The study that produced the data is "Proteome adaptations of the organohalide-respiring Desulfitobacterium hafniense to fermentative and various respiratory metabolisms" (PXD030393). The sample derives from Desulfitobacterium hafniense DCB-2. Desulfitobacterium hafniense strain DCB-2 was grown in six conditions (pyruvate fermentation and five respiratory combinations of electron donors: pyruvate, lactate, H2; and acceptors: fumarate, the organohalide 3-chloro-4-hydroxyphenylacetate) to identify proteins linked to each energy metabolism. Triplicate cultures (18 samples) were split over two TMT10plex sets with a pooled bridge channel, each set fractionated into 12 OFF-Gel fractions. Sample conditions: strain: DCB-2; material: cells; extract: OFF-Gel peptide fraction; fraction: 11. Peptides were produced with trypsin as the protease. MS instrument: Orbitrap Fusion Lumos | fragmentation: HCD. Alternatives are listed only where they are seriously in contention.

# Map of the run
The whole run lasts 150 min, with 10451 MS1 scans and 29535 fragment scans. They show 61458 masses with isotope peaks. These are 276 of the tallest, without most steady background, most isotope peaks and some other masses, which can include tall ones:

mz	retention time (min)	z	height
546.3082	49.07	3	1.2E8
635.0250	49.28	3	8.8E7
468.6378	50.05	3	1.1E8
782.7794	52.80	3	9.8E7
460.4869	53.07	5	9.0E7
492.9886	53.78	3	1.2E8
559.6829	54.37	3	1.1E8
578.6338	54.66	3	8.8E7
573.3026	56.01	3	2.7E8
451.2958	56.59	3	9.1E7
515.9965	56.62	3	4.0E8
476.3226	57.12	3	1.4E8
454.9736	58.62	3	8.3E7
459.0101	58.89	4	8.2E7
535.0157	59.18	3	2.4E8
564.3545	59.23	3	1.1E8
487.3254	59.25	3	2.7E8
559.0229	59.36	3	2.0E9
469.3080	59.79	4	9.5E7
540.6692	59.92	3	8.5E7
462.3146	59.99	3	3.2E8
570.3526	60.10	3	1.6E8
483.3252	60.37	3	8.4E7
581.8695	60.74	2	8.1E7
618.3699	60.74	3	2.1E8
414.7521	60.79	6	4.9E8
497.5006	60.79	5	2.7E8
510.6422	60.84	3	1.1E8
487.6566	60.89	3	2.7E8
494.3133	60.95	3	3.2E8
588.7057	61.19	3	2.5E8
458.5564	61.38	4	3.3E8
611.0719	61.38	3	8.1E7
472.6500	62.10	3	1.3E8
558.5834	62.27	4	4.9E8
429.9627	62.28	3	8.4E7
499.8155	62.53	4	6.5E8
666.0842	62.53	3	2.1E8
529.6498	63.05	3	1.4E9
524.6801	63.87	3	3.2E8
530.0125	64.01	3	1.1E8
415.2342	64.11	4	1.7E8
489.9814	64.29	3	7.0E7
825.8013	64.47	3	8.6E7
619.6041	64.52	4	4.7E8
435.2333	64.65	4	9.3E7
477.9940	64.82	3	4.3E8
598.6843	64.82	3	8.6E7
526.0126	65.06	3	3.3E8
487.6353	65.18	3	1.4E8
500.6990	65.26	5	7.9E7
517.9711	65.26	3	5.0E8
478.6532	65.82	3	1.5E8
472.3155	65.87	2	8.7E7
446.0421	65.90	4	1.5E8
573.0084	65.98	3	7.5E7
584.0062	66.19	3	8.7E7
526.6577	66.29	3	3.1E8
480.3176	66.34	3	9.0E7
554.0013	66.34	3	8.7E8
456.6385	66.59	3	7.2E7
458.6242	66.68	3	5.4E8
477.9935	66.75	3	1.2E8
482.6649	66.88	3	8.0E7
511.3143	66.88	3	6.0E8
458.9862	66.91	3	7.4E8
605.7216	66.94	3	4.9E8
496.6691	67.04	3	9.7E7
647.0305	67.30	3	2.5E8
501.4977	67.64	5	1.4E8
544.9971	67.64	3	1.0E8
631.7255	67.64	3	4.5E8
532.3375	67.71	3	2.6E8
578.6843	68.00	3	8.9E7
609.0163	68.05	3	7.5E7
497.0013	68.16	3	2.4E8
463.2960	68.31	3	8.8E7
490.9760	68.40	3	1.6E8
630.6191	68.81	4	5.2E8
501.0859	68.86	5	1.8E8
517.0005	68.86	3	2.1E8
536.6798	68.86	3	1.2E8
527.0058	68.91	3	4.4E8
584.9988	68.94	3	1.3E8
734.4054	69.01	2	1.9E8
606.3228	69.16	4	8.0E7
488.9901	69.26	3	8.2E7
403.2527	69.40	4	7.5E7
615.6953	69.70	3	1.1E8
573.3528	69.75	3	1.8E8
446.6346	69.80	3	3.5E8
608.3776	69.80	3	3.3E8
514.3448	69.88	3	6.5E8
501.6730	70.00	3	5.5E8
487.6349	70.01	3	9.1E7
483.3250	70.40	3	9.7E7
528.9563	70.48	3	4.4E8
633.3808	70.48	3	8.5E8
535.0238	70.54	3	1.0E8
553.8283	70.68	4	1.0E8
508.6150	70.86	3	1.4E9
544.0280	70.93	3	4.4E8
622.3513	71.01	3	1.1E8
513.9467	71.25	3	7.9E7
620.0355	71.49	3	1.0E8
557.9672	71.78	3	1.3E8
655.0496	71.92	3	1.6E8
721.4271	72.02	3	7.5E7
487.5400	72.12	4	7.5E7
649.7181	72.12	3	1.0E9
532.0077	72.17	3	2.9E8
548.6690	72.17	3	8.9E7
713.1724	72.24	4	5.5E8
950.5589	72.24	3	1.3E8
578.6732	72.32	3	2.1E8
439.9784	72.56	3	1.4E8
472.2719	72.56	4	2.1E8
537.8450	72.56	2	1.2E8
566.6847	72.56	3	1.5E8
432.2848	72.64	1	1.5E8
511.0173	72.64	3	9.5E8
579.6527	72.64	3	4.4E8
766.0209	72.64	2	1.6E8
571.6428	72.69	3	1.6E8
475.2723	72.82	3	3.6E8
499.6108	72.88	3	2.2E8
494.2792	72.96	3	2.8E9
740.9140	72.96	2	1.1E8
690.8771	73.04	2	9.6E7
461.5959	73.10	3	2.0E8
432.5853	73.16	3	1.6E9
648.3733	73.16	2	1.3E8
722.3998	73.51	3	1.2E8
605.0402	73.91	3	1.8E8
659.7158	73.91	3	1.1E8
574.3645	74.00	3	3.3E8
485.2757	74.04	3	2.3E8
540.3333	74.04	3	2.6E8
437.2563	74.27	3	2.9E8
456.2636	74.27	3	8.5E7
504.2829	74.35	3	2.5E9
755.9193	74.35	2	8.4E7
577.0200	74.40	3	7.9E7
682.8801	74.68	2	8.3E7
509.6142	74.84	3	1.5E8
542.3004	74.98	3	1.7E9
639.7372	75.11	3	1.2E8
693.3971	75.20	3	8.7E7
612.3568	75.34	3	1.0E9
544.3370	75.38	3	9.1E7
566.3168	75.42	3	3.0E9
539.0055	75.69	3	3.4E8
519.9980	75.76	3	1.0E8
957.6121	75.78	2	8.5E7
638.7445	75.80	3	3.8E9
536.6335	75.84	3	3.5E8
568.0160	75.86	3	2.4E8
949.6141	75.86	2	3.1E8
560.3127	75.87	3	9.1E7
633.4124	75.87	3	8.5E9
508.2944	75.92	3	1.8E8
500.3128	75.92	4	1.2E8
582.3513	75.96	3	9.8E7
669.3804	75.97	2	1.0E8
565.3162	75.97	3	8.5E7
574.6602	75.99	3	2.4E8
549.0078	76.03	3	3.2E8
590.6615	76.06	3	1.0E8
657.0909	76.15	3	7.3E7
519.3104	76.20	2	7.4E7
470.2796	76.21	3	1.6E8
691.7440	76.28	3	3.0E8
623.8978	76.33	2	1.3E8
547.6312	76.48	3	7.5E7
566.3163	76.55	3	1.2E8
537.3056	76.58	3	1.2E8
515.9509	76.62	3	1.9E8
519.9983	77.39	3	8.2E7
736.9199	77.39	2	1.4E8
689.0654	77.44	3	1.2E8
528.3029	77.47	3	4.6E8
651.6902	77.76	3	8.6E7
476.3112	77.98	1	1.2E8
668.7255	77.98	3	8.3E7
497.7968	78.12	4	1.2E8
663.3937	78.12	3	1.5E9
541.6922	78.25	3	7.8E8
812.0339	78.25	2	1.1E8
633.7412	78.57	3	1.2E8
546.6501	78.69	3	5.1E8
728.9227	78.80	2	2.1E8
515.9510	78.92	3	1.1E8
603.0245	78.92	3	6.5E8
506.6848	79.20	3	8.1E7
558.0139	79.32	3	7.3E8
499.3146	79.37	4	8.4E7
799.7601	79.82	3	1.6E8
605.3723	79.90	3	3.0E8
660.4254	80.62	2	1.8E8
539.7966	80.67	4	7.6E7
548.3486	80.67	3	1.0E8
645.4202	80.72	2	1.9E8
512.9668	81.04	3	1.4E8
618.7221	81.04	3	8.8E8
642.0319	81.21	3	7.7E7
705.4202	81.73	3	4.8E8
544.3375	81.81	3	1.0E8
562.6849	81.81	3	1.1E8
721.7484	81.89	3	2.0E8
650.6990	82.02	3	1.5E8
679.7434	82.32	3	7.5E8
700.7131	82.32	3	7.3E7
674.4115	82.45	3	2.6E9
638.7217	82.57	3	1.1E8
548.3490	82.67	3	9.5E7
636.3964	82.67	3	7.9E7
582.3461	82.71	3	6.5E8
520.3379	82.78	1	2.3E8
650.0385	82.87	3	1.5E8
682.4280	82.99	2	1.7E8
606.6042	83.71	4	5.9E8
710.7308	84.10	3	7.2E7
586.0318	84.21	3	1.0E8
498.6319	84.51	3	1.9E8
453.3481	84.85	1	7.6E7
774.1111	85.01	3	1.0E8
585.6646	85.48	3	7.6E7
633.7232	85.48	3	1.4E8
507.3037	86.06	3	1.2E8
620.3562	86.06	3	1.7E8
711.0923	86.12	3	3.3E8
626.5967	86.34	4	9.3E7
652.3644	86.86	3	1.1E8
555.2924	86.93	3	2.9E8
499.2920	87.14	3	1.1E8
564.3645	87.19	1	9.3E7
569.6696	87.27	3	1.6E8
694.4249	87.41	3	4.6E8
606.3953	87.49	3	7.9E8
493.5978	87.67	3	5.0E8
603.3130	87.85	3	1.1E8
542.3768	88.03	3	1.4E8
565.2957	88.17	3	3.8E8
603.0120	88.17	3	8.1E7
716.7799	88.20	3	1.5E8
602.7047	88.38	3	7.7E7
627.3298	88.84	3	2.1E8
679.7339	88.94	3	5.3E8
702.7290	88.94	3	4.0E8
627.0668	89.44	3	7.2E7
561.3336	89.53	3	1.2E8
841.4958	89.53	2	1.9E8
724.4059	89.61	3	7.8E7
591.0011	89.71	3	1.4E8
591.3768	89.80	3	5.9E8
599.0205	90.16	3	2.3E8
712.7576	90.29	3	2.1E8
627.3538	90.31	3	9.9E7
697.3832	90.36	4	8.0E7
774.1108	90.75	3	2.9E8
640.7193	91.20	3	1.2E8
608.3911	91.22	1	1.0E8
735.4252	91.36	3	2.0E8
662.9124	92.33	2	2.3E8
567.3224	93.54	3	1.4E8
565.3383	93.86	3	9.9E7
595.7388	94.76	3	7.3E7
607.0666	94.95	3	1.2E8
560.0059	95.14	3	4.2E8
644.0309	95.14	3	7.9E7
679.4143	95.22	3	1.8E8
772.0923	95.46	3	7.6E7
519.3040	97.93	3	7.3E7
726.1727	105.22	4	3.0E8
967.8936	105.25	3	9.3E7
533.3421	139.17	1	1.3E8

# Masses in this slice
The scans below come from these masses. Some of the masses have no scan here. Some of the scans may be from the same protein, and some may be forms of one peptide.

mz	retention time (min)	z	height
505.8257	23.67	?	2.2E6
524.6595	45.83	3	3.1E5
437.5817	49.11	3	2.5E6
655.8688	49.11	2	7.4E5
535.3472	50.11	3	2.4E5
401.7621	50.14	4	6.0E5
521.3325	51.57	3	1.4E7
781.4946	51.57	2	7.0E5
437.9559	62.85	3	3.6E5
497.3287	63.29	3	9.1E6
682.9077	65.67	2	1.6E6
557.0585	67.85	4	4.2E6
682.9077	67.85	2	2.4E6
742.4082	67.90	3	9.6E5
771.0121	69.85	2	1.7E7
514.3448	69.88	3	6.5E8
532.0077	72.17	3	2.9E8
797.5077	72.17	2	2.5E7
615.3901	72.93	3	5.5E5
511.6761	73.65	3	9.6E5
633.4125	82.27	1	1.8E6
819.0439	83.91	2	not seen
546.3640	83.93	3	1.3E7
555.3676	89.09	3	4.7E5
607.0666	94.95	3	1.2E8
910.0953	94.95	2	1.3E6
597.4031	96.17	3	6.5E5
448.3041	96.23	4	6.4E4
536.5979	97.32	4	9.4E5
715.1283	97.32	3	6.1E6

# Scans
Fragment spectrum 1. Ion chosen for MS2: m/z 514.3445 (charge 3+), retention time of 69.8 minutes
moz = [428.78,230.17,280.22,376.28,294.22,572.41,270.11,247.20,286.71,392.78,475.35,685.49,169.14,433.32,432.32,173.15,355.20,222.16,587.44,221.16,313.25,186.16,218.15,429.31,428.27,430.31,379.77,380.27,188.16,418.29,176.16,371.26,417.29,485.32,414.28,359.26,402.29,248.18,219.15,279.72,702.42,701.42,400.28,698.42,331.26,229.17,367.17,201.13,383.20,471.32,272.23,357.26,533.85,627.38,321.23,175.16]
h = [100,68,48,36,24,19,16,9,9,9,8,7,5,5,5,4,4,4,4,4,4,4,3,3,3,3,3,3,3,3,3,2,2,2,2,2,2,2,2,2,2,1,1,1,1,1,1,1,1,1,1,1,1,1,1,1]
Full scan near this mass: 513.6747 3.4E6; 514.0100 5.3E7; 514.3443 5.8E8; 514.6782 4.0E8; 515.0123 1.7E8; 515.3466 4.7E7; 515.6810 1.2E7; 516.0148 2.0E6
Sequences that fit:
#1 [TMT6plex]-K[TMT6plex]PGDIPVK[TMT6plex] (98%)
Protein: ABC transporter substrate-binding protein (Dhaf_4553, B8FWQ6)
Marked peaks: [(230.17, "intact tag"), (270.11, "PGD internal"), (286.71, "y3++"), (294.22, "b1++"), (359.26, "y1-NH3"), (371.26, "b3++"), (376.28, "y1"), (383.20, "PGDI internal"), (428.78, "b4++"), (475.35, "y2"), (485.32, "b5++"), (533.85, "b6++"), (572.41, "y3"), (587.44, "b1"), (685.49, "y4")]

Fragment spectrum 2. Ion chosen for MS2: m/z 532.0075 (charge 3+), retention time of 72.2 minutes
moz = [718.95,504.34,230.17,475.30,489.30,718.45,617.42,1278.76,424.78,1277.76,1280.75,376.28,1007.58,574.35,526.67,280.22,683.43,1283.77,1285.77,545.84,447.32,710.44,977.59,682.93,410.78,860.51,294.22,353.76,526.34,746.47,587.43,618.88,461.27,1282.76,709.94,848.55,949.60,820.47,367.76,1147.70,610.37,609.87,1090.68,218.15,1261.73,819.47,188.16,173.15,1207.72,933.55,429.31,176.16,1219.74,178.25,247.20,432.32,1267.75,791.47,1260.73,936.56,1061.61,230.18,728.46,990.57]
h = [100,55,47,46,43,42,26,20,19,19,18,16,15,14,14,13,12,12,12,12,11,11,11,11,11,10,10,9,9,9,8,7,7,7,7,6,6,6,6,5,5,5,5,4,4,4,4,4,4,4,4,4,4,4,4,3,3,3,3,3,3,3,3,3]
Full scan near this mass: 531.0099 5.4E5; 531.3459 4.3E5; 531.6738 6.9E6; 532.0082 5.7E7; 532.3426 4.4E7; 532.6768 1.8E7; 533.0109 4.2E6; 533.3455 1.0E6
Sequences that fit:
#1 [TMT6plex]-K[TMT6plex]FNELGAK[TMT6plex] (99%)
Protein: ATP-dependent zinc metalloprotease FtsH (ftsH, B8FZD0)
Marked peaks: [(230.17, "intact tag"), (294.22, "b1++"), (367.76, "b2++"), (376.28, "y1"), (424.78, "b3++"), (429.31, "y2-H2O"), (447.32, "y2"), (489.30, "b4++"), (504.34, "y3"), (526.34, "precursor-NH3+++"), (526.67, "precursor-NH3+++ M+1"), (545.84, "b5++"), (574.35, "b6++"), (587.43, "b1"), (609.87, "b7++"), (610.37, "b7++ M+1"), (617.42, "y4"), (728.46, "y5-H2O"), (746.47, "y5"), (848.55, "b3"), (860.51, "y6"), (949.60, "a4"), (977.59, "b4"), (1007.58, "y7"), (1090.68, "b5"), (1147.70, "b6")]

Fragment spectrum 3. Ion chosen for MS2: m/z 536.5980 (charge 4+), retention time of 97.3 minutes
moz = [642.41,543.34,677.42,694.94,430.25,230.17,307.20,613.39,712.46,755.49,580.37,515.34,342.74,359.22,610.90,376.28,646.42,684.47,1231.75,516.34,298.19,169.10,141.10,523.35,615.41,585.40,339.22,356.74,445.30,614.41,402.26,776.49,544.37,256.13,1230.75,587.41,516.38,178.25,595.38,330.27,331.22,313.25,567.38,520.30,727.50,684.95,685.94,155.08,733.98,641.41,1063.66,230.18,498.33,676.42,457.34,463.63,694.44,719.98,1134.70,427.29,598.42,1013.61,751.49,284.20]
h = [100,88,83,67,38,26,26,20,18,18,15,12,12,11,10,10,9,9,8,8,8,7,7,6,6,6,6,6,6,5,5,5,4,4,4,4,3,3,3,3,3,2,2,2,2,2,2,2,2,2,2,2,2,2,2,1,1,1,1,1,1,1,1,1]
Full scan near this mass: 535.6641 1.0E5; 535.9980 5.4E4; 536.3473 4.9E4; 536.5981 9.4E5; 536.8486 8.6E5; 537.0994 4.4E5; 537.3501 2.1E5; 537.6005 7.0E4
Sequences that fit:
#1 [TMT6plex]-EAIVIPASK[TMT6plex]VPGFK[TMT6plex] (99%)
Protein: Histone family protein DNA-binding protein (Dhaf_0135, B8FZC1)
Marked peaks: [(141.10, "PA-CO internal"), (155.08, "PG internal"), (169.10, "PA internal"), (230.17, "intact tag"), (256.13, "PAS internal"), (284.20, "AIV internal"), (331.22, "a1"), (339.22, "y4++"), (359.22, "b1"), (376.28, "y1"), (402.26, "a2"), (427.29, "SK[TMT6plex]-H2O internal"), (430.25, "b2"), (445.30, "SK[TMT6plex] internal"), (457.34, "K[TMT6plex]V internal"), (463.63, "y9+++"), (498.33, "ASK[TMT6plex]-H2O internal"), (515.34, "a3"), (516.34, "ASK[TMT6plex] internal"), (523.35, "y2"), (543.34, "b3"), (544.37, "SK[TMT6plex]V internal"), (567.38, "y6++"), (580.37, "y3"), (610.90, "y7++"), (613.39, "PASK[TMT6plex] internal"), (614.41, "a4"), (615.41, "ASK[TMT6plex]V internal"), (642.41, "b4"), (646.42, "y8++"), (677.42, "y4"), (685.94, "y9-H2O++"), (694.94, "y9++"), (712.46, "PASK[TMT6plex]V internal"), (727.50, "a5"), (733.98, "b10++"), (751.49, "y10++"), (755.49, "b5"), (776.49, "y5")]

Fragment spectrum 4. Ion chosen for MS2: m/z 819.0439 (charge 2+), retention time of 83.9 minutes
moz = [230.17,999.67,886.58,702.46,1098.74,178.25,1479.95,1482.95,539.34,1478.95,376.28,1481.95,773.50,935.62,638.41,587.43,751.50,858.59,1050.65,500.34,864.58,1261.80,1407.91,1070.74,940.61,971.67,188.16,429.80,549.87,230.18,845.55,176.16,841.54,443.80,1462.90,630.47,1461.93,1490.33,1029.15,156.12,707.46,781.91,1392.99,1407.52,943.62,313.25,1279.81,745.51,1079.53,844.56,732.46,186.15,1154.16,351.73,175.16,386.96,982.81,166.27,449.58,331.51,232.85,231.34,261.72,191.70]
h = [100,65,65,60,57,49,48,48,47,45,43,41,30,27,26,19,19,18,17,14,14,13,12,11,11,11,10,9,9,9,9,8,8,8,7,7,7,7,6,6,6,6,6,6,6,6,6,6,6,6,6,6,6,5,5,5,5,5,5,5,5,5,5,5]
Sequences that fit:
#1 [TMT6plex]-K[TMT6plex]DALLVYK[TMT6plex] (99%)
Protein: Propeptide PepSY amd peptidase M4 (Dhaf_1316, B8G254)
Marked peaks: [(230.17, "intact tag"), (376.28, "y1"), (443.80, "b4++"), (500.34, "b5++"), (539.34, "y2"), (549.87, "b6++"), (587.43, "b1"), (638.41, "y3"), (702.46, "b2"), (745.51, "a3"), (751.50, "y4"), (773.50, "b3"), (858.59, "a4"), (864.58, "y5"), (886.58, "b4"), (935.62, "y6"), (971.67, "a5"), (999.67, "b5"), (1050.65, "y7"), (1070.74, "a6"), (1098.74, "b6"), (1261.80, "b7")]

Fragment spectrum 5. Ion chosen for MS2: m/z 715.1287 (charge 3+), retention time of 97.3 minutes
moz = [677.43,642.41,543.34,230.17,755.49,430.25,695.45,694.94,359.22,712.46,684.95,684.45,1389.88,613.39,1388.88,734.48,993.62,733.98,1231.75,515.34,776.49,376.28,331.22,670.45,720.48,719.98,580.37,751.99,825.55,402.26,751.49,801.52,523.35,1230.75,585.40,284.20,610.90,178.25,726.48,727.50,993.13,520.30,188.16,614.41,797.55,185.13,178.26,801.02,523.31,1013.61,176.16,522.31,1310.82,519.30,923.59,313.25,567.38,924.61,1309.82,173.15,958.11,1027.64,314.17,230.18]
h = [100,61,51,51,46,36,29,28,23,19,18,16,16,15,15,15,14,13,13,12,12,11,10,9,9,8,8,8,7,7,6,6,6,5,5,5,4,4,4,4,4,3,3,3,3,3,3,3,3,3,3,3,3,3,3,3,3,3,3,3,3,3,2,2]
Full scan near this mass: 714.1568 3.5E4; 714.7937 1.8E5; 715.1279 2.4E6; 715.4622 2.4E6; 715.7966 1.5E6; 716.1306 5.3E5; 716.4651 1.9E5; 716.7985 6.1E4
The same neutral mass as scan 3, at another charge and at about the same time. Recurring here: scan 3's y2, y3, y4, y5, y6++, y7++, y9++ and y10++.
Sequences that fit:
#1 [TMT6plex]-EAIVIPASK[TMT6plex]VPGFK[TMT6plex] (99%)
Protein: Histone family protein DNA-binding protein (Dhaf_0135, B8FZC1)
Marked peaks: [(185.13, "AI internal"), (230.17, "intact tag"), (284.20, "AIV internal"), (331.22, "a1"), (359.22, "b1"), (376.28, "y1"), (402.26, "a2"), (430.25, "b2"), (515.34, "a3"), (523.35, "y2"), (543.34, "b3"), (567.38, "y6++"), (580.37, "y3"), (610.90, "y7++"), (613.39, "PASK[TMT6plex] internal"), (614.41, "a4"), (642.41, "b4"), (677.43, "y4"), (684.45, "b9++"), (684.95, "b9++ M+1"), (694.94, "y9++"), (695.45, "y9++ M+1"), (712.46, "PASK[TMT6plex]V internal"), (727.50, "a5"), (733.98, "b10++"), (734.48, "b10++ M+1"), (751.49, "y10++"), (751.99, "y10++ M+1"), (755.49, "b5"), (776.49, "y5"), (801.02, "y11++"), (923.59, "b7"), (1388.88, "y9"), (1389.88, "y9 M+1")]

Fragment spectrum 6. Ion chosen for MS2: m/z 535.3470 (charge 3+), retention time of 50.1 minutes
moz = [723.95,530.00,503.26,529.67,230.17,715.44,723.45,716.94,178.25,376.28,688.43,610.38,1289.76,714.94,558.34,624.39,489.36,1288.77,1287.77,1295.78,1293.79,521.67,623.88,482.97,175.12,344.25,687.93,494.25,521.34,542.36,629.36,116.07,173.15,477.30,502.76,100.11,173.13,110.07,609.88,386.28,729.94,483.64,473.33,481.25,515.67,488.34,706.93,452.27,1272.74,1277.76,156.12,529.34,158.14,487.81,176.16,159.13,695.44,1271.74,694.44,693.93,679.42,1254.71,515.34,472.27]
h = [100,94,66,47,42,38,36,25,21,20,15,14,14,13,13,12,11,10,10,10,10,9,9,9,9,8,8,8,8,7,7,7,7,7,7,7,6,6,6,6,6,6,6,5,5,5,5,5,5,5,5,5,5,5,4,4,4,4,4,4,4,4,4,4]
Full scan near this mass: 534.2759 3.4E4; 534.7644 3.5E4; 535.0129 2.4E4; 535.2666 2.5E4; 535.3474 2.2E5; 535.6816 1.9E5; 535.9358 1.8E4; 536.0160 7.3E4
Sequences that fit:
#1 [TMT6plex]-RNEK[TMT6plex]EIK[TMT6plex] (85%)
Protein: ATP-dependent zinc metalloprotease FtsH (ftsH, B8FZD0)
Marked peaks: [(230.17, "intact tag"), (376.28, "y1"), (386.28, "b1"), (488.34, "y4++"), (489.36, "y2"), (529.34, "precursor-H2O+++"), (529.67, "precursor-NH3+++"), (558.34, "b5++"), (609.88, "y6++"), (629.36, "b3")]

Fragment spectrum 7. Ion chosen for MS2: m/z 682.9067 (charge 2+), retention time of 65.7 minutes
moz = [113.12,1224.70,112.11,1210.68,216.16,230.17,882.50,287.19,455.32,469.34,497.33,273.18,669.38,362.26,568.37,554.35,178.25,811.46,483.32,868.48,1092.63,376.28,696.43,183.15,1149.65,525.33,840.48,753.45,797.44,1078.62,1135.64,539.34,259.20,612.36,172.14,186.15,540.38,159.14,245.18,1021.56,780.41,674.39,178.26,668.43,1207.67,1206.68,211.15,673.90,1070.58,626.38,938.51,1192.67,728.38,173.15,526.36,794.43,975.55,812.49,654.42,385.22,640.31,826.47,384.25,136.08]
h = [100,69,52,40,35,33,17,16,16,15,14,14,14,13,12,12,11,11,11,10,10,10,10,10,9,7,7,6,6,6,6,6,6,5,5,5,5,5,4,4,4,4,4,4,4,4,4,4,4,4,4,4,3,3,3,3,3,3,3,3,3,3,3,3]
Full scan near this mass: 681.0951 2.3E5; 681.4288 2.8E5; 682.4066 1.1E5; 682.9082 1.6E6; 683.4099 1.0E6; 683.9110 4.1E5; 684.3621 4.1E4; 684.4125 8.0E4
Sequences that fit:
#1 [TMT6plex]-GIPAGNSYK[TMT6plex] (95%)
Protein: Anaerobic dimethyl sulfoxide reductase, A subunit, DmsA/YnfE family (Dhaf_0127, B8FZB3)
Marked peaks: [(136.08, "imm(Y)"), (230.17, "intact tag"), (259.20, "a1"), (287.19, "b1"), (376.28, "y1"), (469.34, "a3"), (497.33, "b3"), (539.34, "y2"), (540.38, "a4"), (568.37, "b4"), (626.38, "y3"), (673.90, "precursor-H2O++"), (674.39, "precursor-NH3++"), (780.41, "y5-NH3"), (797.44, "y5"), (826.47, "b7"), (868.48, "y6"), (1078.62, "y8")]

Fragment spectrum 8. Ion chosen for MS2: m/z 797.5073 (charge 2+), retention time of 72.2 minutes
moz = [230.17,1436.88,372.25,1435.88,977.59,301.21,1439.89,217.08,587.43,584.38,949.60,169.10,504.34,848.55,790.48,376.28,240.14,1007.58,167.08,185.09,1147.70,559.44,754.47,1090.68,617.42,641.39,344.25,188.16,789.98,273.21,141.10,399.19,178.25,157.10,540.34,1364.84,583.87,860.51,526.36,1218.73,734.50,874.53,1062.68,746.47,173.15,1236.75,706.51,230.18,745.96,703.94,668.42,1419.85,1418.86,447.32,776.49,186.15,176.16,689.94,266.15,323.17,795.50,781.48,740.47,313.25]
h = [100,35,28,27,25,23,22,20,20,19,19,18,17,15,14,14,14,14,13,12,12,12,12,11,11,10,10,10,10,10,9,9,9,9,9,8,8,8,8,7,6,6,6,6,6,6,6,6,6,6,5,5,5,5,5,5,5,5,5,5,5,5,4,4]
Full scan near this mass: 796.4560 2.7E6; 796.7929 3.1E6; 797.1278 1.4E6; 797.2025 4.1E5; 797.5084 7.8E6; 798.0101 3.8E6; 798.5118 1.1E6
Same neutral mass as scan 2, in a different charge state and at about the same time. The peaks in common include that scan's b6, y1, y2, y3, y4, y5, y6 and y7.
Sequences that fit:
#1 [TMT6plex]-K[TMT6plex]FNELGAK[TMT6plex] (99%)
Protein: ATP-dependent zinc metalloprotease FtsH (ftsH, B8FZD0)
Marked peaks: [(230.17, "intact tag"), (376.28, "y1"), (447.32, "y2"), (504.34, "y3"), (559.44, "a1"), (587.43, "b1"), (617.42, "y4"), (706.51, "a2"), (734.50, "b2"), (746.47, "y5"), (848.55, "b3"), (860.51, "y6"), (949.60, "a4"), (977.59, "b4"), (1007.58, "y7"), (1062.68, "a5"), (1090.68, "b5"), (1147.70, "b6"), (1218.73, "b7")]

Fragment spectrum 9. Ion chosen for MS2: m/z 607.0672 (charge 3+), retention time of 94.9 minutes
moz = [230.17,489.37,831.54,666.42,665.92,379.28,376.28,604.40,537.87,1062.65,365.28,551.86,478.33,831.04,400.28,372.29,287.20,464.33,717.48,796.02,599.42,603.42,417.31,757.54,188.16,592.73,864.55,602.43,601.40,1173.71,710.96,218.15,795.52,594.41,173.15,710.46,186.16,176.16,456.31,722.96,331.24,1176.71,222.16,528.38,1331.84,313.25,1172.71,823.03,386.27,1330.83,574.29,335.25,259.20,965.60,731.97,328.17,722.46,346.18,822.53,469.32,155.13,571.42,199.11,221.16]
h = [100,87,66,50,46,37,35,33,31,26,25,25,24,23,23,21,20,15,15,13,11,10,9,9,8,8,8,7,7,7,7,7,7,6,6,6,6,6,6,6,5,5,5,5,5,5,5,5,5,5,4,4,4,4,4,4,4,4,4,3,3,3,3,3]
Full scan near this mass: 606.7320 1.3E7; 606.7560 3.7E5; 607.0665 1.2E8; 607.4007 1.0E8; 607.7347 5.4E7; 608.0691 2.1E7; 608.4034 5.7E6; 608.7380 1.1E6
Sequences that fit:
#1 [TMT6plex]-GIK[TMT6plex]PTFIDLK[TMT6plex] (99%)
Protein: DegT/DnrJ/EryC1/StrS aminotransferase (Dhaf_1037, B8FZM3)
Marked peaks: [(199.11, "PT internal"), (230.17, "intact tag"), (259.20, "a1"), (287.20, "b1"), (328.17, "PTF-H2O internal"), (346.18, "PTF internal"), (372.29, "a2"), (376.28, "y1"), (379.28, "b3++"), (400.28, "b2"), (469.32, "b5-H2O++"), (478.33, "b5++"), (489.37, "y2"), (551.86, "b6++"), (574.29, "PTFID internal"), (604.40, "y3"), (665.92, "b8++"), (666.42, "b8++ M+1"), (710.46, "y8++"), (710.96, "y8++ M+1"), (717.48, "y4"), (722.46, "b9++"), (722.96, "b9++ M+1"), (757.54, "b3"), (864.55, "y5"), (965.60, "y6"), (1062.65, "y7"), (1330.83, "b8"), (1331.84, "b8 M+1")]

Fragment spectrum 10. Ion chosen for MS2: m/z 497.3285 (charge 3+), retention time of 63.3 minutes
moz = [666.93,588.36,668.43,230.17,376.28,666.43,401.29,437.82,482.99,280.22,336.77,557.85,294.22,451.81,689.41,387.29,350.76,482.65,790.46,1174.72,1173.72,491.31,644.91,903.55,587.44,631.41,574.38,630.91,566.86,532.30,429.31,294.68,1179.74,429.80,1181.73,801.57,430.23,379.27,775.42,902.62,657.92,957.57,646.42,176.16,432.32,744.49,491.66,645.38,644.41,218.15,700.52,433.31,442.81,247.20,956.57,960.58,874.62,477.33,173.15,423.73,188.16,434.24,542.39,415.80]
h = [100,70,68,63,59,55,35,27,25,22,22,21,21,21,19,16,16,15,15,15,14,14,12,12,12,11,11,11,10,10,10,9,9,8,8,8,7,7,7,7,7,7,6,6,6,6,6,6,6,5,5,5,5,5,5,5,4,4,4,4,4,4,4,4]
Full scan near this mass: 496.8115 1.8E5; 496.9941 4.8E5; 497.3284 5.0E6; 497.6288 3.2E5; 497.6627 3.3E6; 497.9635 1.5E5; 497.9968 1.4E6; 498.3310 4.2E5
Sequences that fit:
#1 [TMT6plex]-K[TMT6plex]LTTPDK[TMT6plex] (99%)
Protein: Probable butyrate:acetyl-CoA coenzyme A-transferase (Dhaf_4529, B8FWN2)
Marked peaks: [(230.17, "intact tag"), (294.22, "b1++"), (294.68, "y3++"), (350.76, "b2++"), (376.28, "y1"), (401.29, "b3++"), (442.81, "b4-H2O++"), (451.81, "b4++"), (491.31, "y2"), (557.85, "b6++"), (587.44, "b1"), (588.36, "y3"), (689.41, "y4"), (700.52, "b2"), (790.46, "y5"), (801.57, "b3"), (874.62, "a4"), (902.62, "b4"), (903.55, "y6")]

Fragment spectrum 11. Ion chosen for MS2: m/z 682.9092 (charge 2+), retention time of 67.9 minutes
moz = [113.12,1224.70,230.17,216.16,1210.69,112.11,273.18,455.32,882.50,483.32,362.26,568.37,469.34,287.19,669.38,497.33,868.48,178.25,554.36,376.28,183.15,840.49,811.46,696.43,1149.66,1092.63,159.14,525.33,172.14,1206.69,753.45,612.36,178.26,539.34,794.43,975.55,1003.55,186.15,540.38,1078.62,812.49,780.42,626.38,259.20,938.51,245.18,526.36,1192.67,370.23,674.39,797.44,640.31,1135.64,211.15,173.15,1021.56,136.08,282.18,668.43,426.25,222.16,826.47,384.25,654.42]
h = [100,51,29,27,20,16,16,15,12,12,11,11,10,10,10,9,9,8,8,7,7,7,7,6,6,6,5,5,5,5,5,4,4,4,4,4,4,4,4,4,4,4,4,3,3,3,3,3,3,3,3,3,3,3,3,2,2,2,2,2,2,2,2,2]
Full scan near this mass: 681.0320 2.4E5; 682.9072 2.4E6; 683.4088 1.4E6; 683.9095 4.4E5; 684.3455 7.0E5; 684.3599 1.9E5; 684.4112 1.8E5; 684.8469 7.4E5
The same precursor as scan 7, but 2 min later. Recurring here: scan 7's b4, b7, y1, y2, y3, y5, y6 and y8.
Sequences that fit:
#1 [TMT6plex]-GIPAGNSYK[TMT6plex] (75%)
Protein: Anaerobic dimethyl sulfoxide reductase, A subunit, DmsA/YnfE family (Dhaf_0127, B8FZB3), if the peptide is right
Marked peaks: [(136.08, "imm(Y)"), (230.17, "intact tag"), (259.20, "a1"), (287.19, "b1"), (376.28, "y1"), (469.34, "a3"), (497.33, "b3"), (539.34, "y2"), (540.38, "a4"), (568.37, "b4"), (626.38, "y3"), (674.39, "precursor-NH3++"), (780.42, "y5-NH3"), (797.44, "y5"), (826.47, "b7"), (868.48, "y6"), (1078.62, "y8")]

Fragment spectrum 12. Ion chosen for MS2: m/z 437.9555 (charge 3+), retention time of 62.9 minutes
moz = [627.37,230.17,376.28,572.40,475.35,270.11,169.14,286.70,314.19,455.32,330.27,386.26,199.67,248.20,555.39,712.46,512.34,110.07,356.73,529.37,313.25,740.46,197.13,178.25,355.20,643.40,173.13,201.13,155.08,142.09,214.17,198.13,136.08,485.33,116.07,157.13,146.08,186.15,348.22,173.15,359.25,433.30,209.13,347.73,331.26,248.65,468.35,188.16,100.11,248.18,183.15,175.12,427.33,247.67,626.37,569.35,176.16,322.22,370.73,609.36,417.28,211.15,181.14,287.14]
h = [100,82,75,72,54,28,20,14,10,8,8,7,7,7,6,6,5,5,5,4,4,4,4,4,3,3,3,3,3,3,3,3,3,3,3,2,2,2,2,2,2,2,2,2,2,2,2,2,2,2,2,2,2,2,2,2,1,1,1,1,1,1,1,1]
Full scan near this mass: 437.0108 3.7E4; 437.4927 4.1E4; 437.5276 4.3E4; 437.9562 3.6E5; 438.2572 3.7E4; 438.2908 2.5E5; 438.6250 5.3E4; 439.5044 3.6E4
Against scan 1, this peptide measures about 229.17 Da lighter. The peaks in common include that scan's y1, y2, y3 and y3++. Moved by the same mass, divided by the ion's charge: that scan's b4++ to 314.19, b5++ to 370.73.
Sequences that fit:
#1 K[TMT6plex]PGDIPVK[TMT6plex] (85%)
Protein: ABC transporter substrate-binding protein (Dhaf_4553, B8FWQ6)
Marked peaks: [(155.08, "PG internal"), (169.14, "PV-CO internal"), (183.15, "IP-CO internal"), (197.13, "PV internal"), (211.15, "IP internal"), (230.17, "intact tag"), (247.67, "b3-H2O++"), (270.11, "PGD internal"), (286.70, "y3++"), (314.19, "b4++"), (330.27, "a1"), (359.25, "y1-NH3"), (370.73, "b5++"), (376.28, "y1"), (427.33, "a2"), (455.32, "b2"), (475.35, "y2"), (512.34, "b3"), (572.40, "y3"), (609.36, "b4-H2O"), (627.37, "b4"), (712.46, "a5"), (740.46, "b5")]

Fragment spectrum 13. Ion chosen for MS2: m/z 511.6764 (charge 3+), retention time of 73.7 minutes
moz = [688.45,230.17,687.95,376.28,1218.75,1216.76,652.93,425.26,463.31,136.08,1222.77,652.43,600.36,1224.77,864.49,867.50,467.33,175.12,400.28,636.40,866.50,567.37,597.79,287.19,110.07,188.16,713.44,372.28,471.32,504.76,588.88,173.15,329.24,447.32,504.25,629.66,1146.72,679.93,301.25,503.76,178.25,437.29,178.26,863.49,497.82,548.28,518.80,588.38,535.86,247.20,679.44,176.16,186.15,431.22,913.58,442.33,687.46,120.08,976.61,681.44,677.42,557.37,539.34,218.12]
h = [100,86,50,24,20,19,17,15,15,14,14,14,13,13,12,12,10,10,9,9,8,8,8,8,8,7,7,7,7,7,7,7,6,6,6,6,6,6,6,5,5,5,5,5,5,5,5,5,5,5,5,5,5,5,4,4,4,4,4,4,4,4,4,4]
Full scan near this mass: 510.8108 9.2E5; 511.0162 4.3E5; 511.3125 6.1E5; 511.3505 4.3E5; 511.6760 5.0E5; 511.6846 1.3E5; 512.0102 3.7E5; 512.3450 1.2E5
Sequences that fit:
#1 [TMT6plex]-GIAELK[TMT6plex]SK[TMT6plex] (99%)
Protein: Cell division protein FtsZ (ftsZ, B8FT51)
Marked peaks: [(230.17, "intact tag"), (287.19, "b1"), (372.28, "a2"), (376.28, "y1"), (400.28, "b2"), (463.31, "y2"), (467.33, "y4++"), (471.32, "b3"), (535.86, "b6++"), (567.37, "y6++"), (600.36, "b4"), (713.44, "b5")]

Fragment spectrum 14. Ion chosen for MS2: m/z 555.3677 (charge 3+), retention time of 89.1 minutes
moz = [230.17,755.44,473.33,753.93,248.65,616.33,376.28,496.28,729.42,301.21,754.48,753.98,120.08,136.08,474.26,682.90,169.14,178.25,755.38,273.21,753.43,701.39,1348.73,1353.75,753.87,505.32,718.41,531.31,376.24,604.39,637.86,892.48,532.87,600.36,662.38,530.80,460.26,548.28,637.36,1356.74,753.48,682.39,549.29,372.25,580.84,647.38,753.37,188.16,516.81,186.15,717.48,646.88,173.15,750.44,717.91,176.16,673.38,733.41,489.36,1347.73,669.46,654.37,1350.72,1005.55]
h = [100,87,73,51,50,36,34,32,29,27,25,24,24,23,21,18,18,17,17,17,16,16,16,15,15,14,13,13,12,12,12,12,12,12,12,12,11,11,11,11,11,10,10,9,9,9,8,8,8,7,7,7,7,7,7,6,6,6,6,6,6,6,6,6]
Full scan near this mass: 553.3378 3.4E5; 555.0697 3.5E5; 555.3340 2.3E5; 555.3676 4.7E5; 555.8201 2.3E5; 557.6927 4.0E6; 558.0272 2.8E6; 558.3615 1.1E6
Sequences that fit: none found

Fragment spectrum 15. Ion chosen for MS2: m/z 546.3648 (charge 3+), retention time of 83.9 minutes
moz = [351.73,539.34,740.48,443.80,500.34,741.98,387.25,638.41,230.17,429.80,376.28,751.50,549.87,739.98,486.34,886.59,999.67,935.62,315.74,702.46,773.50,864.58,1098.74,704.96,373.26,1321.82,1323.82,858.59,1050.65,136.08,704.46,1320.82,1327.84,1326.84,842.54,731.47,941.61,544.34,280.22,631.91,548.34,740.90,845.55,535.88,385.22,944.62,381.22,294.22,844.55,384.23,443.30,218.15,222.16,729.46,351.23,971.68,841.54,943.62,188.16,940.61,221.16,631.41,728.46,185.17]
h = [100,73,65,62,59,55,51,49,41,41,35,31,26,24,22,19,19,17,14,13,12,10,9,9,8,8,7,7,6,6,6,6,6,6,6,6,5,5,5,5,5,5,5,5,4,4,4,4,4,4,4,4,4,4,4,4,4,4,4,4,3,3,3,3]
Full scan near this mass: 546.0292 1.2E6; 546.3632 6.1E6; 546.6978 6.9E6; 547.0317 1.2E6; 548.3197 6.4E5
The same neutral mass as scan 4, at another charge and at about the same time. Shared peaks include that scan's b6++, y1, y2, y3, y4, y5, y6 and y7.
Sequences that fit:
#1 [TMT6plex]-K[TMT6plex]DALLVYK[TMT6plex] (99%)
Protein: Propeptide PepSY amd peptidase M4 (Dhaf_1316, B8G254)
Marked peaks: [(136.08, "imm(Y)"), (230.17, "intact tag"), (294.22, "b1++"), (351.73, "b2++"), (376.28, "y1"), (387.25, "b3++"), (443.80, "b4++"), (500.34, "b5++"), (539.34, "y2"), (549.87, "b6++"), (631.41, "b7++"), (638.41, "y3"), (702.46, "b2"), (751.50, "y4"), (773.50, "b3"), (858.59, "a4"), (864.58, "y5"), (886.59, "b4"), (935.62, "y6"), (971.68, "a5"), (999.67, "b5"), (1050.65, "y7"), (1098.74, "b6")]

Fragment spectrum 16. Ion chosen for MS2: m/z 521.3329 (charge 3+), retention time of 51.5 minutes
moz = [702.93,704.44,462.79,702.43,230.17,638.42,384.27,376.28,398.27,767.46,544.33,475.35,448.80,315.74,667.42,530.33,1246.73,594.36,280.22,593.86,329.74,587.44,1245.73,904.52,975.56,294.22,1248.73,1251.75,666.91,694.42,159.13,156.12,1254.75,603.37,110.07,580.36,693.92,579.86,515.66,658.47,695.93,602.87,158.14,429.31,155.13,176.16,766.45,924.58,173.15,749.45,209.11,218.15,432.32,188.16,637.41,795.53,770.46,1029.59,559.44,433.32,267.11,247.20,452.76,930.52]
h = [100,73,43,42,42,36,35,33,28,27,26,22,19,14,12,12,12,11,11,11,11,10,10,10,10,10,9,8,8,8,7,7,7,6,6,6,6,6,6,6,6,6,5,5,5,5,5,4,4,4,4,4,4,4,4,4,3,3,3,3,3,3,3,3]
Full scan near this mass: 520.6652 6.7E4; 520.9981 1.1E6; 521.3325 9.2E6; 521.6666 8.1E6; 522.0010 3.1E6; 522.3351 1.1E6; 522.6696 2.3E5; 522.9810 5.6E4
Sequences that fit:
#1 [TMT6plex]-K[TMT6plex]AHEYVK[TMT6plex] (99%)
Protein: Altronate dehydratase (Dhaf_4418, B8FVM1)
Marked peaks: [(110.07, "imm(H)"), (230.17, "intact tag"), (294.22, "b1++"), (329.74, "b2++"), (376.28, "y1"), (398.27, "b3++"), (452.76, "y5++"), (462.79, "b4++"), (475.35, "y2"), (544.33, "b5++"), (559.44, "a1"), (587.44, "b1"), (593.86, "b6++"), (594.36, "b6++ M+1"), (638.42, "y3"), (658.47, "b2"), (749.45, "y4-H2O"), (767.46, "y4"), (795.53, "b3"), (904.52, "y5"), (924.58, "b4"), (975.56, "y6")]

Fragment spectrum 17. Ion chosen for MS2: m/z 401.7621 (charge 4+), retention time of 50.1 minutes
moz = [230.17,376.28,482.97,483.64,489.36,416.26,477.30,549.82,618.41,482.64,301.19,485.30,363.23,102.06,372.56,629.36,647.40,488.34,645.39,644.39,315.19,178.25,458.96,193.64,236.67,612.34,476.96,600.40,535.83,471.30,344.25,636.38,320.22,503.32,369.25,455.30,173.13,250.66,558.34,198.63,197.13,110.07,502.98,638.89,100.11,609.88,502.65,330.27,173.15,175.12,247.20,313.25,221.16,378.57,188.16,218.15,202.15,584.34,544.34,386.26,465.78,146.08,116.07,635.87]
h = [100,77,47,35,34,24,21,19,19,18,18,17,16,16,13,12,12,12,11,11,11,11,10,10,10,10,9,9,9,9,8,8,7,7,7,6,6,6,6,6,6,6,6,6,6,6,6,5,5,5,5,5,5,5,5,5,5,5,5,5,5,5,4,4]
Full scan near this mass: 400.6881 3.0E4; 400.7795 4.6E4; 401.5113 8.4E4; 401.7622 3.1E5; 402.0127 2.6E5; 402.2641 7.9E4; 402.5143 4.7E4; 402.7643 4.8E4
The same neutral mass as scan 6, at another charge and at about the same time. Shared peaks include scan 6's b3, b5++, y1, y2, y4++ and y6++.
Sequences that fit:
#1 [TMT6plex]-RNEK[TMT6plex]EIK[TMT6plex] (99%)
Protein: ATP-dependent zinc metalloprotease FtsH (ftsH, B8FZD0)
Marked peaks: [(102.06, "imm(E)"), (193.64, "b1++"), (230.17, "intact tag"), (250.66, "b2++"), (315.19, "b3++"), (372.56, "b5+++"), (376.28, "y1"), (485.30, "b4-NH3++"), (488.34, "y4++"), (489.36, "y2"), (549.82, "b5-NH3++"), (558.34, "b5++"), (600.40, "y3-H2O"), (609.88, "y6++"), (612.34, "b3-NH3"), (618.41, "y3"), (629.36, "b3")]

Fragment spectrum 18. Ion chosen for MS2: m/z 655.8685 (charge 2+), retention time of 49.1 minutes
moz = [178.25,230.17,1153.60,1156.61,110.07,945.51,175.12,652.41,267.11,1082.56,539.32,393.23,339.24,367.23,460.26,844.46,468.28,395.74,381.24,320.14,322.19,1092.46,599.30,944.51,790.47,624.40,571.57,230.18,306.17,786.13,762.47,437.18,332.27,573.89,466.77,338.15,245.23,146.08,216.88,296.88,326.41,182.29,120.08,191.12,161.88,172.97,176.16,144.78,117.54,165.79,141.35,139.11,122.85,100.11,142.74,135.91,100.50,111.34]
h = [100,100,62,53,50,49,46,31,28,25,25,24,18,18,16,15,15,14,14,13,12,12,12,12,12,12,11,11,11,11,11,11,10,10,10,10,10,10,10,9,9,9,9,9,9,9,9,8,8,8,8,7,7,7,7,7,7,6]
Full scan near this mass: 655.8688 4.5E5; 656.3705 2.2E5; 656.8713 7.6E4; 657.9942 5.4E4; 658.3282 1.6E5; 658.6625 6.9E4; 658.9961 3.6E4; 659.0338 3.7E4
Sequences that fit:
#1 [TMT6plex]-HTALHEAFR (99%)
Protein: Cell division protein FtsZ (ftsZ, B8FT51)
Marked peaks: [(110.07, "imm(H)"), (120.08, "imm(F)"), (175.12, "y1"), (230.17, "intact tag"), (320.14, "HEA-H2O internal"), (322.19, "y2"), (338.15, "HEA internal"), (339.24, "a1"), (367.23, "b1"), (393.23, "y3"), (468.28, "b2"), (539.32, "b3"), (624.40, "a4"), (652.41, "b4"), (944.51, "y8")]

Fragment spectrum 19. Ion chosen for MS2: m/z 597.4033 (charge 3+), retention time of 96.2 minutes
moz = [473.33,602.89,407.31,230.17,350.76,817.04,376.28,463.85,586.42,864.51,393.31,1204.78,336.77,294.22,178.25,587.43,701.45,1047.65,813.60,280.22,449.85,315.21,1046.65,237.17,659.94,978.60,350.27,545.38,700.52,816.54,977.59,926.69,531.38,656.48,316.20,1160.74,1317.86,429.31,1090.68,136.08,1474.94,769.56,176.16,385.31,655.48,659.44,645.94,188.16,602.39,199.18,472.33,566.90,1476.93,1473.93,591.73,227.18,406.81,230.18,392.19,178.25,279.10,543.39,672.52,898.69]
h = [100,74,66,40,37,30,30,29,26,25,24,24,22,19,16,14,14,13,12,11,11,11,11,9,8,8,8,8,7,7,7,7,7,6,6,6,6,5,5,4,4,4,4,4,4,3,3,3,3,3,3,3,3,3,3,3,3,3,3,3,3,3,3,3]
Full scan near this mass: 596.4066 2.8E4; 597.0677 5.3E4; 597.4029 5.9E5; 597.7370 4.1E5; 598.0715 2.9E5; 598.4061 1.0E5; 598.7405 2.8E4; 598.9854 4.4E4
Sequences that fit:
#1 [TMT6plex]-K[TMT6plex]ILIYDLPK[TMT6plex] (99%)
Protein: Transcriptional regulator, Crp/Fnr family (Dhaf_2618, B8FVD5)
Marked peaks: [(136.08, "imm(Y)"), (199.18, "IL-CO internal"), (227.18, "IL internal"), (230.17, "intact tag"), (237.17, "y2++"), (279.10, "YD internal"), (294.22, "b1++"), (350.76, "b2++"), (376.28, "y1"), (392.19, "IYD internal"), (407.31, "b3++"), (463.85, "b4++"), (473.33, "y2"), (545.38, "b5++"), (586.42, "y3"), (587.43, "b1"), (591.73, "precursor-NH3+++"), (602.39, "y8++"), (602.89, "b6++"), (659.44, "b7++"), (672.52, "a2"), (700.52, "b2"), (701.45, "y4"), (813.60, "b3"), (864.51, "y5"), (898.69, "a4"), (926.69, "b4"), (977.59, "y6"), (978.60, "y6 M+1"), (1090.68, "y7"), (1204.78, "b6"), (1317.86, "b7")]

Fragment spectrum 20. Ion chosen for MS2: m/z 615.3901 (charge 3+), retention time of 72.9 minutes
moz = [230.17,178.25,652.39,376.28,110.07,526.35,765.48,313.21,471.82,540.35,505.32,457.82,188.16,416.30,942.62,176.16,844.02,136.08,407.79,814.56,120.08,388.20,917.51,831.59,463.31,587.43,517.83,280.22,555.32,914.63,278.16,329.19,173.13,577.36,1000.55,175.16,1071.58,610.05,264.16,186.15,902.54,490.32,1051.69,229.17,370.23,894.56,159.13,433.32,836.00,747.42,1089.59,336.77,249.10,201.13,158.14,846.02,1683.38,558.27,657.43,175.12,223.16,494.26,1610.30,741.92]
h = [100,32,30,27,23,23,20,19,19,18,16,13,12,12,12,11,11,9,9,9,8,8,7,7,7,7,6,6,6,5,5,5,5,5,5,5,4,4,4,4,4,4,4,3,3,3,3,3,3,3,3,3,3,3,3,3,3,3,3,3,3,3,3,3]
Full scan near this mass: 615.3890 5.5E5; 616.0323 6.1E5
Sequences that fit:
#1 [TMT6plex]-K[TMT6plex]LNQHLFEK[TMT6plex] (98%)
Protein: Diguanylate cyclase/phosphodiesterase with PAS/PAC sensor(S) (Dhaf_2313, B8FTB0)
Marked peaks: [(110.07, "imm(H)"), (120.08, "imm(F)"), (230.17, "intact tag"), (376.28, "y1"), (407.79, "b3++"), (471.82, "b4++"), (505.32, "y2"), (540.35, "b5++"), (587.43, "b1"), (652.39, "y3"), (765.48, "y4"), (814.56, "b3"), (902.54, "y5"), (914.63, "a4"), (942.62, "b4")]

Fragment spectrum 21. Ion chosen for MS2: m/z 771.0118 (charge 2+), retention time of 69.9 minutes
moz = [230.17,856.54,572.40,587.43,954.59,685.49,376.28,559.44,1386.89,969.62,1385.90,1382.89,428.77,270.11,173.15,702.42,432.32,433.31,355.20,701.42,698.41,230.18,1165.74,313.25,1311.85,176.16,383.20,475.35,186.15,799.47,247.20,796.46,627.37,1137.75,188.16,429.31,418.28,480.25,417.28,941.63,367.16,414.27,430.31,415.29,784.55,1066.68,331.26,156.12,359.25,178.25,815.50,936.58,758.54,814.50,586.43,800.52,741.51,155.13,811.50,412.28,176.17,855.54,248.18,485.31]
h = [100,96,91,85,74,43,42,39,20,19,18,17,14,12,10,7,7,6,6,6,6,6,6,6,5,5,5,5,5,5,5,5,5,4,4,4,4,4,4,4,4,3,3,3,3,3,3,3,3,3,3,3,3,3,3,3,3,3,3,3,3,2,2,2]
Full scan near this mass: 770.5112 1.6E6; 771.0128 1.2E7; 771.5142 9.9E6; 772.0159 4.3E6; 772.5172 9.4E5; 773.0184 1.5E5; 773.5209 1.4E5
The same neutral mass as scan 1, at another charge and at about the same time. Shared peaks include scan 1's b1, b4++, b5++, y1, y2, y3 and y4.
Sequences that fit:
#1 [TMT6plex]-K[TMT6plex]PGDIPVK[TMT6plex] (99%)
Protein: ABC transporter substrate-binding protein (Dhaf_4553, B8FWQ6)
Marked peaks: [(230.17, "intact tag"), (270.11, "PGD internal"), (359.25, "y1-NH3"), (376.28, "y1"), (383.20, "PGDI internal"), (428.77, "b4++"), (475.35, "y2"), (480.25, "PGDIP internal"), (485.31, "b5++"), (559.44, "a1"), (572.40, "y3"), (587.43, "b1"), (685.49, "y4"), (741.51, "b3"), (800.52, "y5"), (856.54, "b4"), (936.58, "y7-H2O"), (941.63, "a5"), (954.59, "y7"), (969.62, "b5"), (1066.68, "b6"), (1137.75, "a7"), (1165.74, "b7")]

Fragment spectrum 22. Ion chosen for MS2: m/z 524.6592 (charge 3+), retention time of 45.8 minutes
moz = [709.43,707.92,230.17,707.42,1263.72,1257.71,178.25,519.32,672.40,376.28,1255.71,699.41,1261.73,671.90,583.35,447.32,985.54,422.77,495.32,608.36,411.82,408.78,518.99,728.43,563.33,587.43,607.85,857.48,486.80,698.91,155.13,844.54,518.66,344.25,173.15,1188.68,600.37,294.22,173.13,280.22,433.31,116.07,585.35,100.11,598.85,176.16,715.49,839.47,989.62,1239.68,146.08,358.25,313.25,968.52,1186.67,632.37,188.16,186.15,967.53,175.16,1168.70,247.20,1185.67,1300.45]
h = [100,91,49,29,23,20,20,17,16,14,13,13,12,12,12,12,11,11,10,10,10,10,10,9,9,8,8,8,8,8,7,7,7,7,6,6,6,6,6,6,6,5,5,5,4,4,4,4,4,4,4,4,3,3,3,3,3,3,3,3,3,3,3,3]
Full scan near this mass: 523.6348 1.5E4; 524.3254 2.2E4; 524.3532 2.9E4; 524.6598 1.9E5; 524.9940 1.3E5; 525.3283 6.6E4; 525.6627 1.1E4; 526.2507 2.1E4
Sequences that fit:
#1 [TMT6plex]-K[TMT6plex]QEQH[Oxidation]AK[TMT6plex] (90%)
Protein: Trigger factor (tig, B8FVI1)
Marked peaks: [(230.17, "intact tag"), (294.22, "b1++"), (358.25, "b2++"), (376.28, "y1"), (422.77, "b3++"), (447.32, "y2"), (486.80, "b4++"), (518.66, "precursor-H2O+++"), (518.99, "precursor-NH3+++"), (519.32, "precursor-NH3+++ M+1"), (563.33, "b5++"), (583.35, "y3-NH3"), (587.43, "b1"), (598.85, "b6++"), (600.37, "y3"), (715.49, "b2"), (728.43, "y4"), (839.47, "y5-H2O"), (844.54, "b3"), (857.48, "y5"), (967.53, "y6-H2O"), (968.52, "y6-NH3"), (985.54, "y6")]

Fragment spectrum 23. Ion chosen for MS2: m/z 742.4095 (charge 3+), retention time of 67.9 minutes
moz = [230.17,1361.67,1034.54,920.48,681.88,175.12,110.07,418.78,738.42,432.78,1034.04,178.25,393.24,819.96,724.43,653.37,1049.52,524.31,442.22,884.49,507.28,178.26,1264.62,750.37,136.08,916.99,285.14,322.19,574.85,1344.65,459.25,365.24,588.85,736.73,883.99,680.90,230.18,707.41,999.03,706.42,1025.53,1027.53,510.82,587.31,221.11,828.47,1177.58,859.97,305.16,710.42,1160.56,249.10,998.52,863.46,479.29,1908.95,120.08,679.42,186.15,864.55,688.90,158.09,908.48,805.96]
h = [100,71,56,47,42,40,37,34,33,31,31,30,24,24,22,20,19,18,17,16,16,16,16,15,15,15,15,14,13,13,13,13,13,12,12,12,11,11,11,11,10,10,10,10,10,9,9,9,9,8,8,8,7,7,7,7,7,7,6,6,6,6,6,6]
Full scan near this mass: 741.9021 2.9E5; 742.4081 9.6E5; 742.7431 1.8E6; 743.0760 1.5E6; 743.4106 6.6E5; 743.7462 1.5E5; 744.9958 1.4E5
Sequences that fit:
#1 [TMT6plex]-YNK[TMT6plex]PSQEGLYQHFR (99%)
Protein: 4-hydroxy-tetrahydrodipicolinate synthase (dapA, B8FQY8)
Marked peaks: [(110.07, "imm(H)"), (120.08, "imm(F)"), (136.08, "imm(Y)"), (158.09, "y1-NH3"), (175.12, "y1"), (230.17, "intact tag"), (285.14, "HF internal"), (305.16, "y2-NH3"), (322.19, "y2"), (365.24, "a1"), (393.24, "b1"), (432.78, "b3++"), (442.22, "y3-NH3"), (459.25, "y3"), (479.29, "a2"), (507.28, "b2"), (587.31, "y4"), (588.85, "b6++"), (653.37, "b7++"), (681.88, "b8++"), (736.73, "precursor-NH3+++"), (738.42, "b9++"), (750.37, "y5"), (819.96, "b10++"), (859.97, "y12++"), (863.46, "y6"), (864.55, "b3"), (883.99, "b11++"), (884.49, "b11++ M+1"), (908.48, "y13-NH3++"), (916.99, "y13++"), (920.48, "y7"), (1049.52, "y8"), (1160.56, "y9-NH3"), (1177.58, "y9"), (1264.62, "y10"), (1344.65, "y11-NH3"), (1361.67, "y11")]

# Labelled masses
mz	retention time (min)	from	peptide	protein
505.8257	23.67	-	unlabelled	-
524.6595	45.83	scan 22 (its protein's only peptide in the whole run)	[TMT6plex]-K[TMT6plex]QEQH[Oxidation]AK[TMT6plex]	tig (rests on one peptide)
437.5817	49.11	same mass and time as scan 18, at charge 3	[TMT6plex]-HTALHEAFR	ftsZ
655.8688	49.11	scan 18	[TMT6plex]-HTALHEAFR	ftsZ
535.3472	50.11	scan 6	[TMT6plex]-RNEK[TMT6plex]EIK[TMT6plex]	ftsH
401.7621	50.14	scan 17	[TMT6plex]-RNEK[TMT6plex]EIK[TMT6plex]	ftsH
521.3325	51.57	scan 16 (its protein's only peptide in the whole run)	[TMT6plex]-K[TMT6plex]AHEYVK[TMT6plex]	Altronate dehydratase (B8FVM1) (rests on one peptide)
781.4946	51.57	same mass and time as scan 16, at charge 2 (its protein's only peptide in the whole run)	[TMT6plex]-K[TMT6plex]AHEYVK[TMT6plex]	Altronate dehydratase (B8FVM1) (rests on one peptide)
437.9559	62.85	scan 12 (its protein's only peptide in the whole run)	K[TMT6plex]PGDIPVK[TMT6plex]	ABC transporter substrate-binding protein (B8FWQ6) (rests on one peptide)
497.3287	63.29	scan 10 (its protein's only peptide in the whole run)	[TMT6plex]-K[TMT6plex]LTTPDK[TMT6plex]	Probable butyrate:acetyl-CoA coenzyme A-transferase (B8FWN2) (rests on one peptide)
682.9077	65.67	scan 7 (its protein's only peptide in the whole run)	[TMT6plex]-GIPAGNSYK[TMT6plex]	Anaerobic dimethyl sulfoxide reductase, A subunit, DmsA/YnfE family (B8FZB3) (rests on one peptide)
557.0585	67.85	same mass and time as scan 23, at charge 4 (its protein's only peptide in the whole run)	[TMT6plex]-YNK[TMT6plex]PSQEGLYQHFR	dapA (rests on one peptide)
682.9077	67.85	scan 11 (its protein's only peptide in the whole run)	[TMT6plex]-GIPAGNSYK[TMT6plex] (uncertain)	Anaerobic dimethyl sulfoxide reductase, A subunit, DmsA/YnfE family (B8FZB3), if the peptide is right (rests on one peptide)
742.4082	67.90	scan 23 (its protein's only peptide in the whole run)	[TMT6plex]-YNK[TMT6plex]PSQEGLYQHFR	dapA (rests on one peptide)
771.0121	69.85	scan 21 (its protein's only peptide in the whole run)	[TMT6plex]-K[TMT6plex]PGDIPVK[TMT6plex]	ABC transporter substrate-binding protein (B8FWQ6) (rests on one peptide)
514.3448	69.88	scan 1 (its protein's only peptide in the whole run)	[TMT6plex]-K[TMT6plex]PGDIPVK[TMT6plex]	ABC transporter substrate-binding protein (B8FWQ6) (rests on one peptide)
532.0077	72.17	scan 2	[TMT6plex]-K[TMT6plex]FNELGAK[TMT6plex]	ftsH
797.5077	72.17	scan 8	[TMT6plex]-K[TMT6plex]FNELGAK[TMT6plex]	ftsH
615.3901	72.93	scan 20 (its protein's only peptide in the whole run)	[TMT6plex]-K[TMT6plex]LNQHLFEK[TMT6plex]	Diguanylate cyclase/phosphodiesterase with PAS/PAC sensor(S) (B8FTB0) (rests on one peptide)
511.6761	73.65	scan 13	[TMT6plex]-GIAELK[TMT6plex]SK[TMT6plex]	ftsZ
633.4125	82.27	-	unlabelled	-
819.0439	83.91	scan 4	[TMT6plex]-K[TMT6plex]DALLVYK[TMT6plex]	Propeptide PepSY amd peptidase M4 (B8G254)
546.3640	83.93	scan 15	[TMT6plex]-K[TMT6plex]DALLVYK[TMT6plex]	Propeptide PepSY amd peptidase M4 (B8G254)
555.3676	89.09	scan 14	unlabelled	-
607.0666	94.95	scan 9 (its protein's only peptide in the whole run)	[TMT6plex]-GIK[TMT6plex]PTFIDLK[TMT6plex]	DegT/DnrJ/EryC1/StrS aminotransferase (B8FZM3) (rests on one peptide)
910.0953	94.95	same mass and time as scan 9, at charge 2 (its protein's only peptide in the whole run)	[TMT6plex]-GIK[TMT6plex]PTFIDLK[TMT6plex]	DegT/DnrJ/EryC1/StrS aminotransferase (B8FZM3) (rests on one peptide)
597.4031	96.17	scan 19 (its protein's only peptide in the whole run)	[TMT6plex]-K[TMT6plex]ILIYDLPK[TMT6plex]	Transcriptional regulator, Crp/Fnr family (B8FVD5) (rests on one peptide)
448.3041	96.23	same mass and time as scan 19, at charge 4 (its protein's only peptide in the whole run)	[TMT6plex]-K[TMT6plex]ILIYDLPK[TMT6plex]	Transcriptional regulator, Crp/Fnr family (B8FVD5) (rests on one peptide)
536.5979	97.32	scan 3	[TMT6plex]-EAIVIPASK[TMT6plex]VPGFK[TMT6plex]	Histone family protein DNA-binding protein (B8FZC1)
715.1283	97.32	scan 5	[TMT6plex]-EAIVIPASK[TMT6plex]VPGFK[TMT6plex]	Histone family protein DNA-binding protein (B8FZC1)

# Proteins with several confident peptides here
- Scans 2, 6, 8 and 17: 2 peptides of ATP-dependent zinc metalloprotease FtsH (ftsH, B8FZD0). These scans cover residues 181-188 and 380-386 of its 657 residues.
- Scans 13 and 18: 2 peptides of Cell division protein FtsZ (ftsZ, B8FT51). These scans cover residues 150-157 and 176-184 of its 353 residues.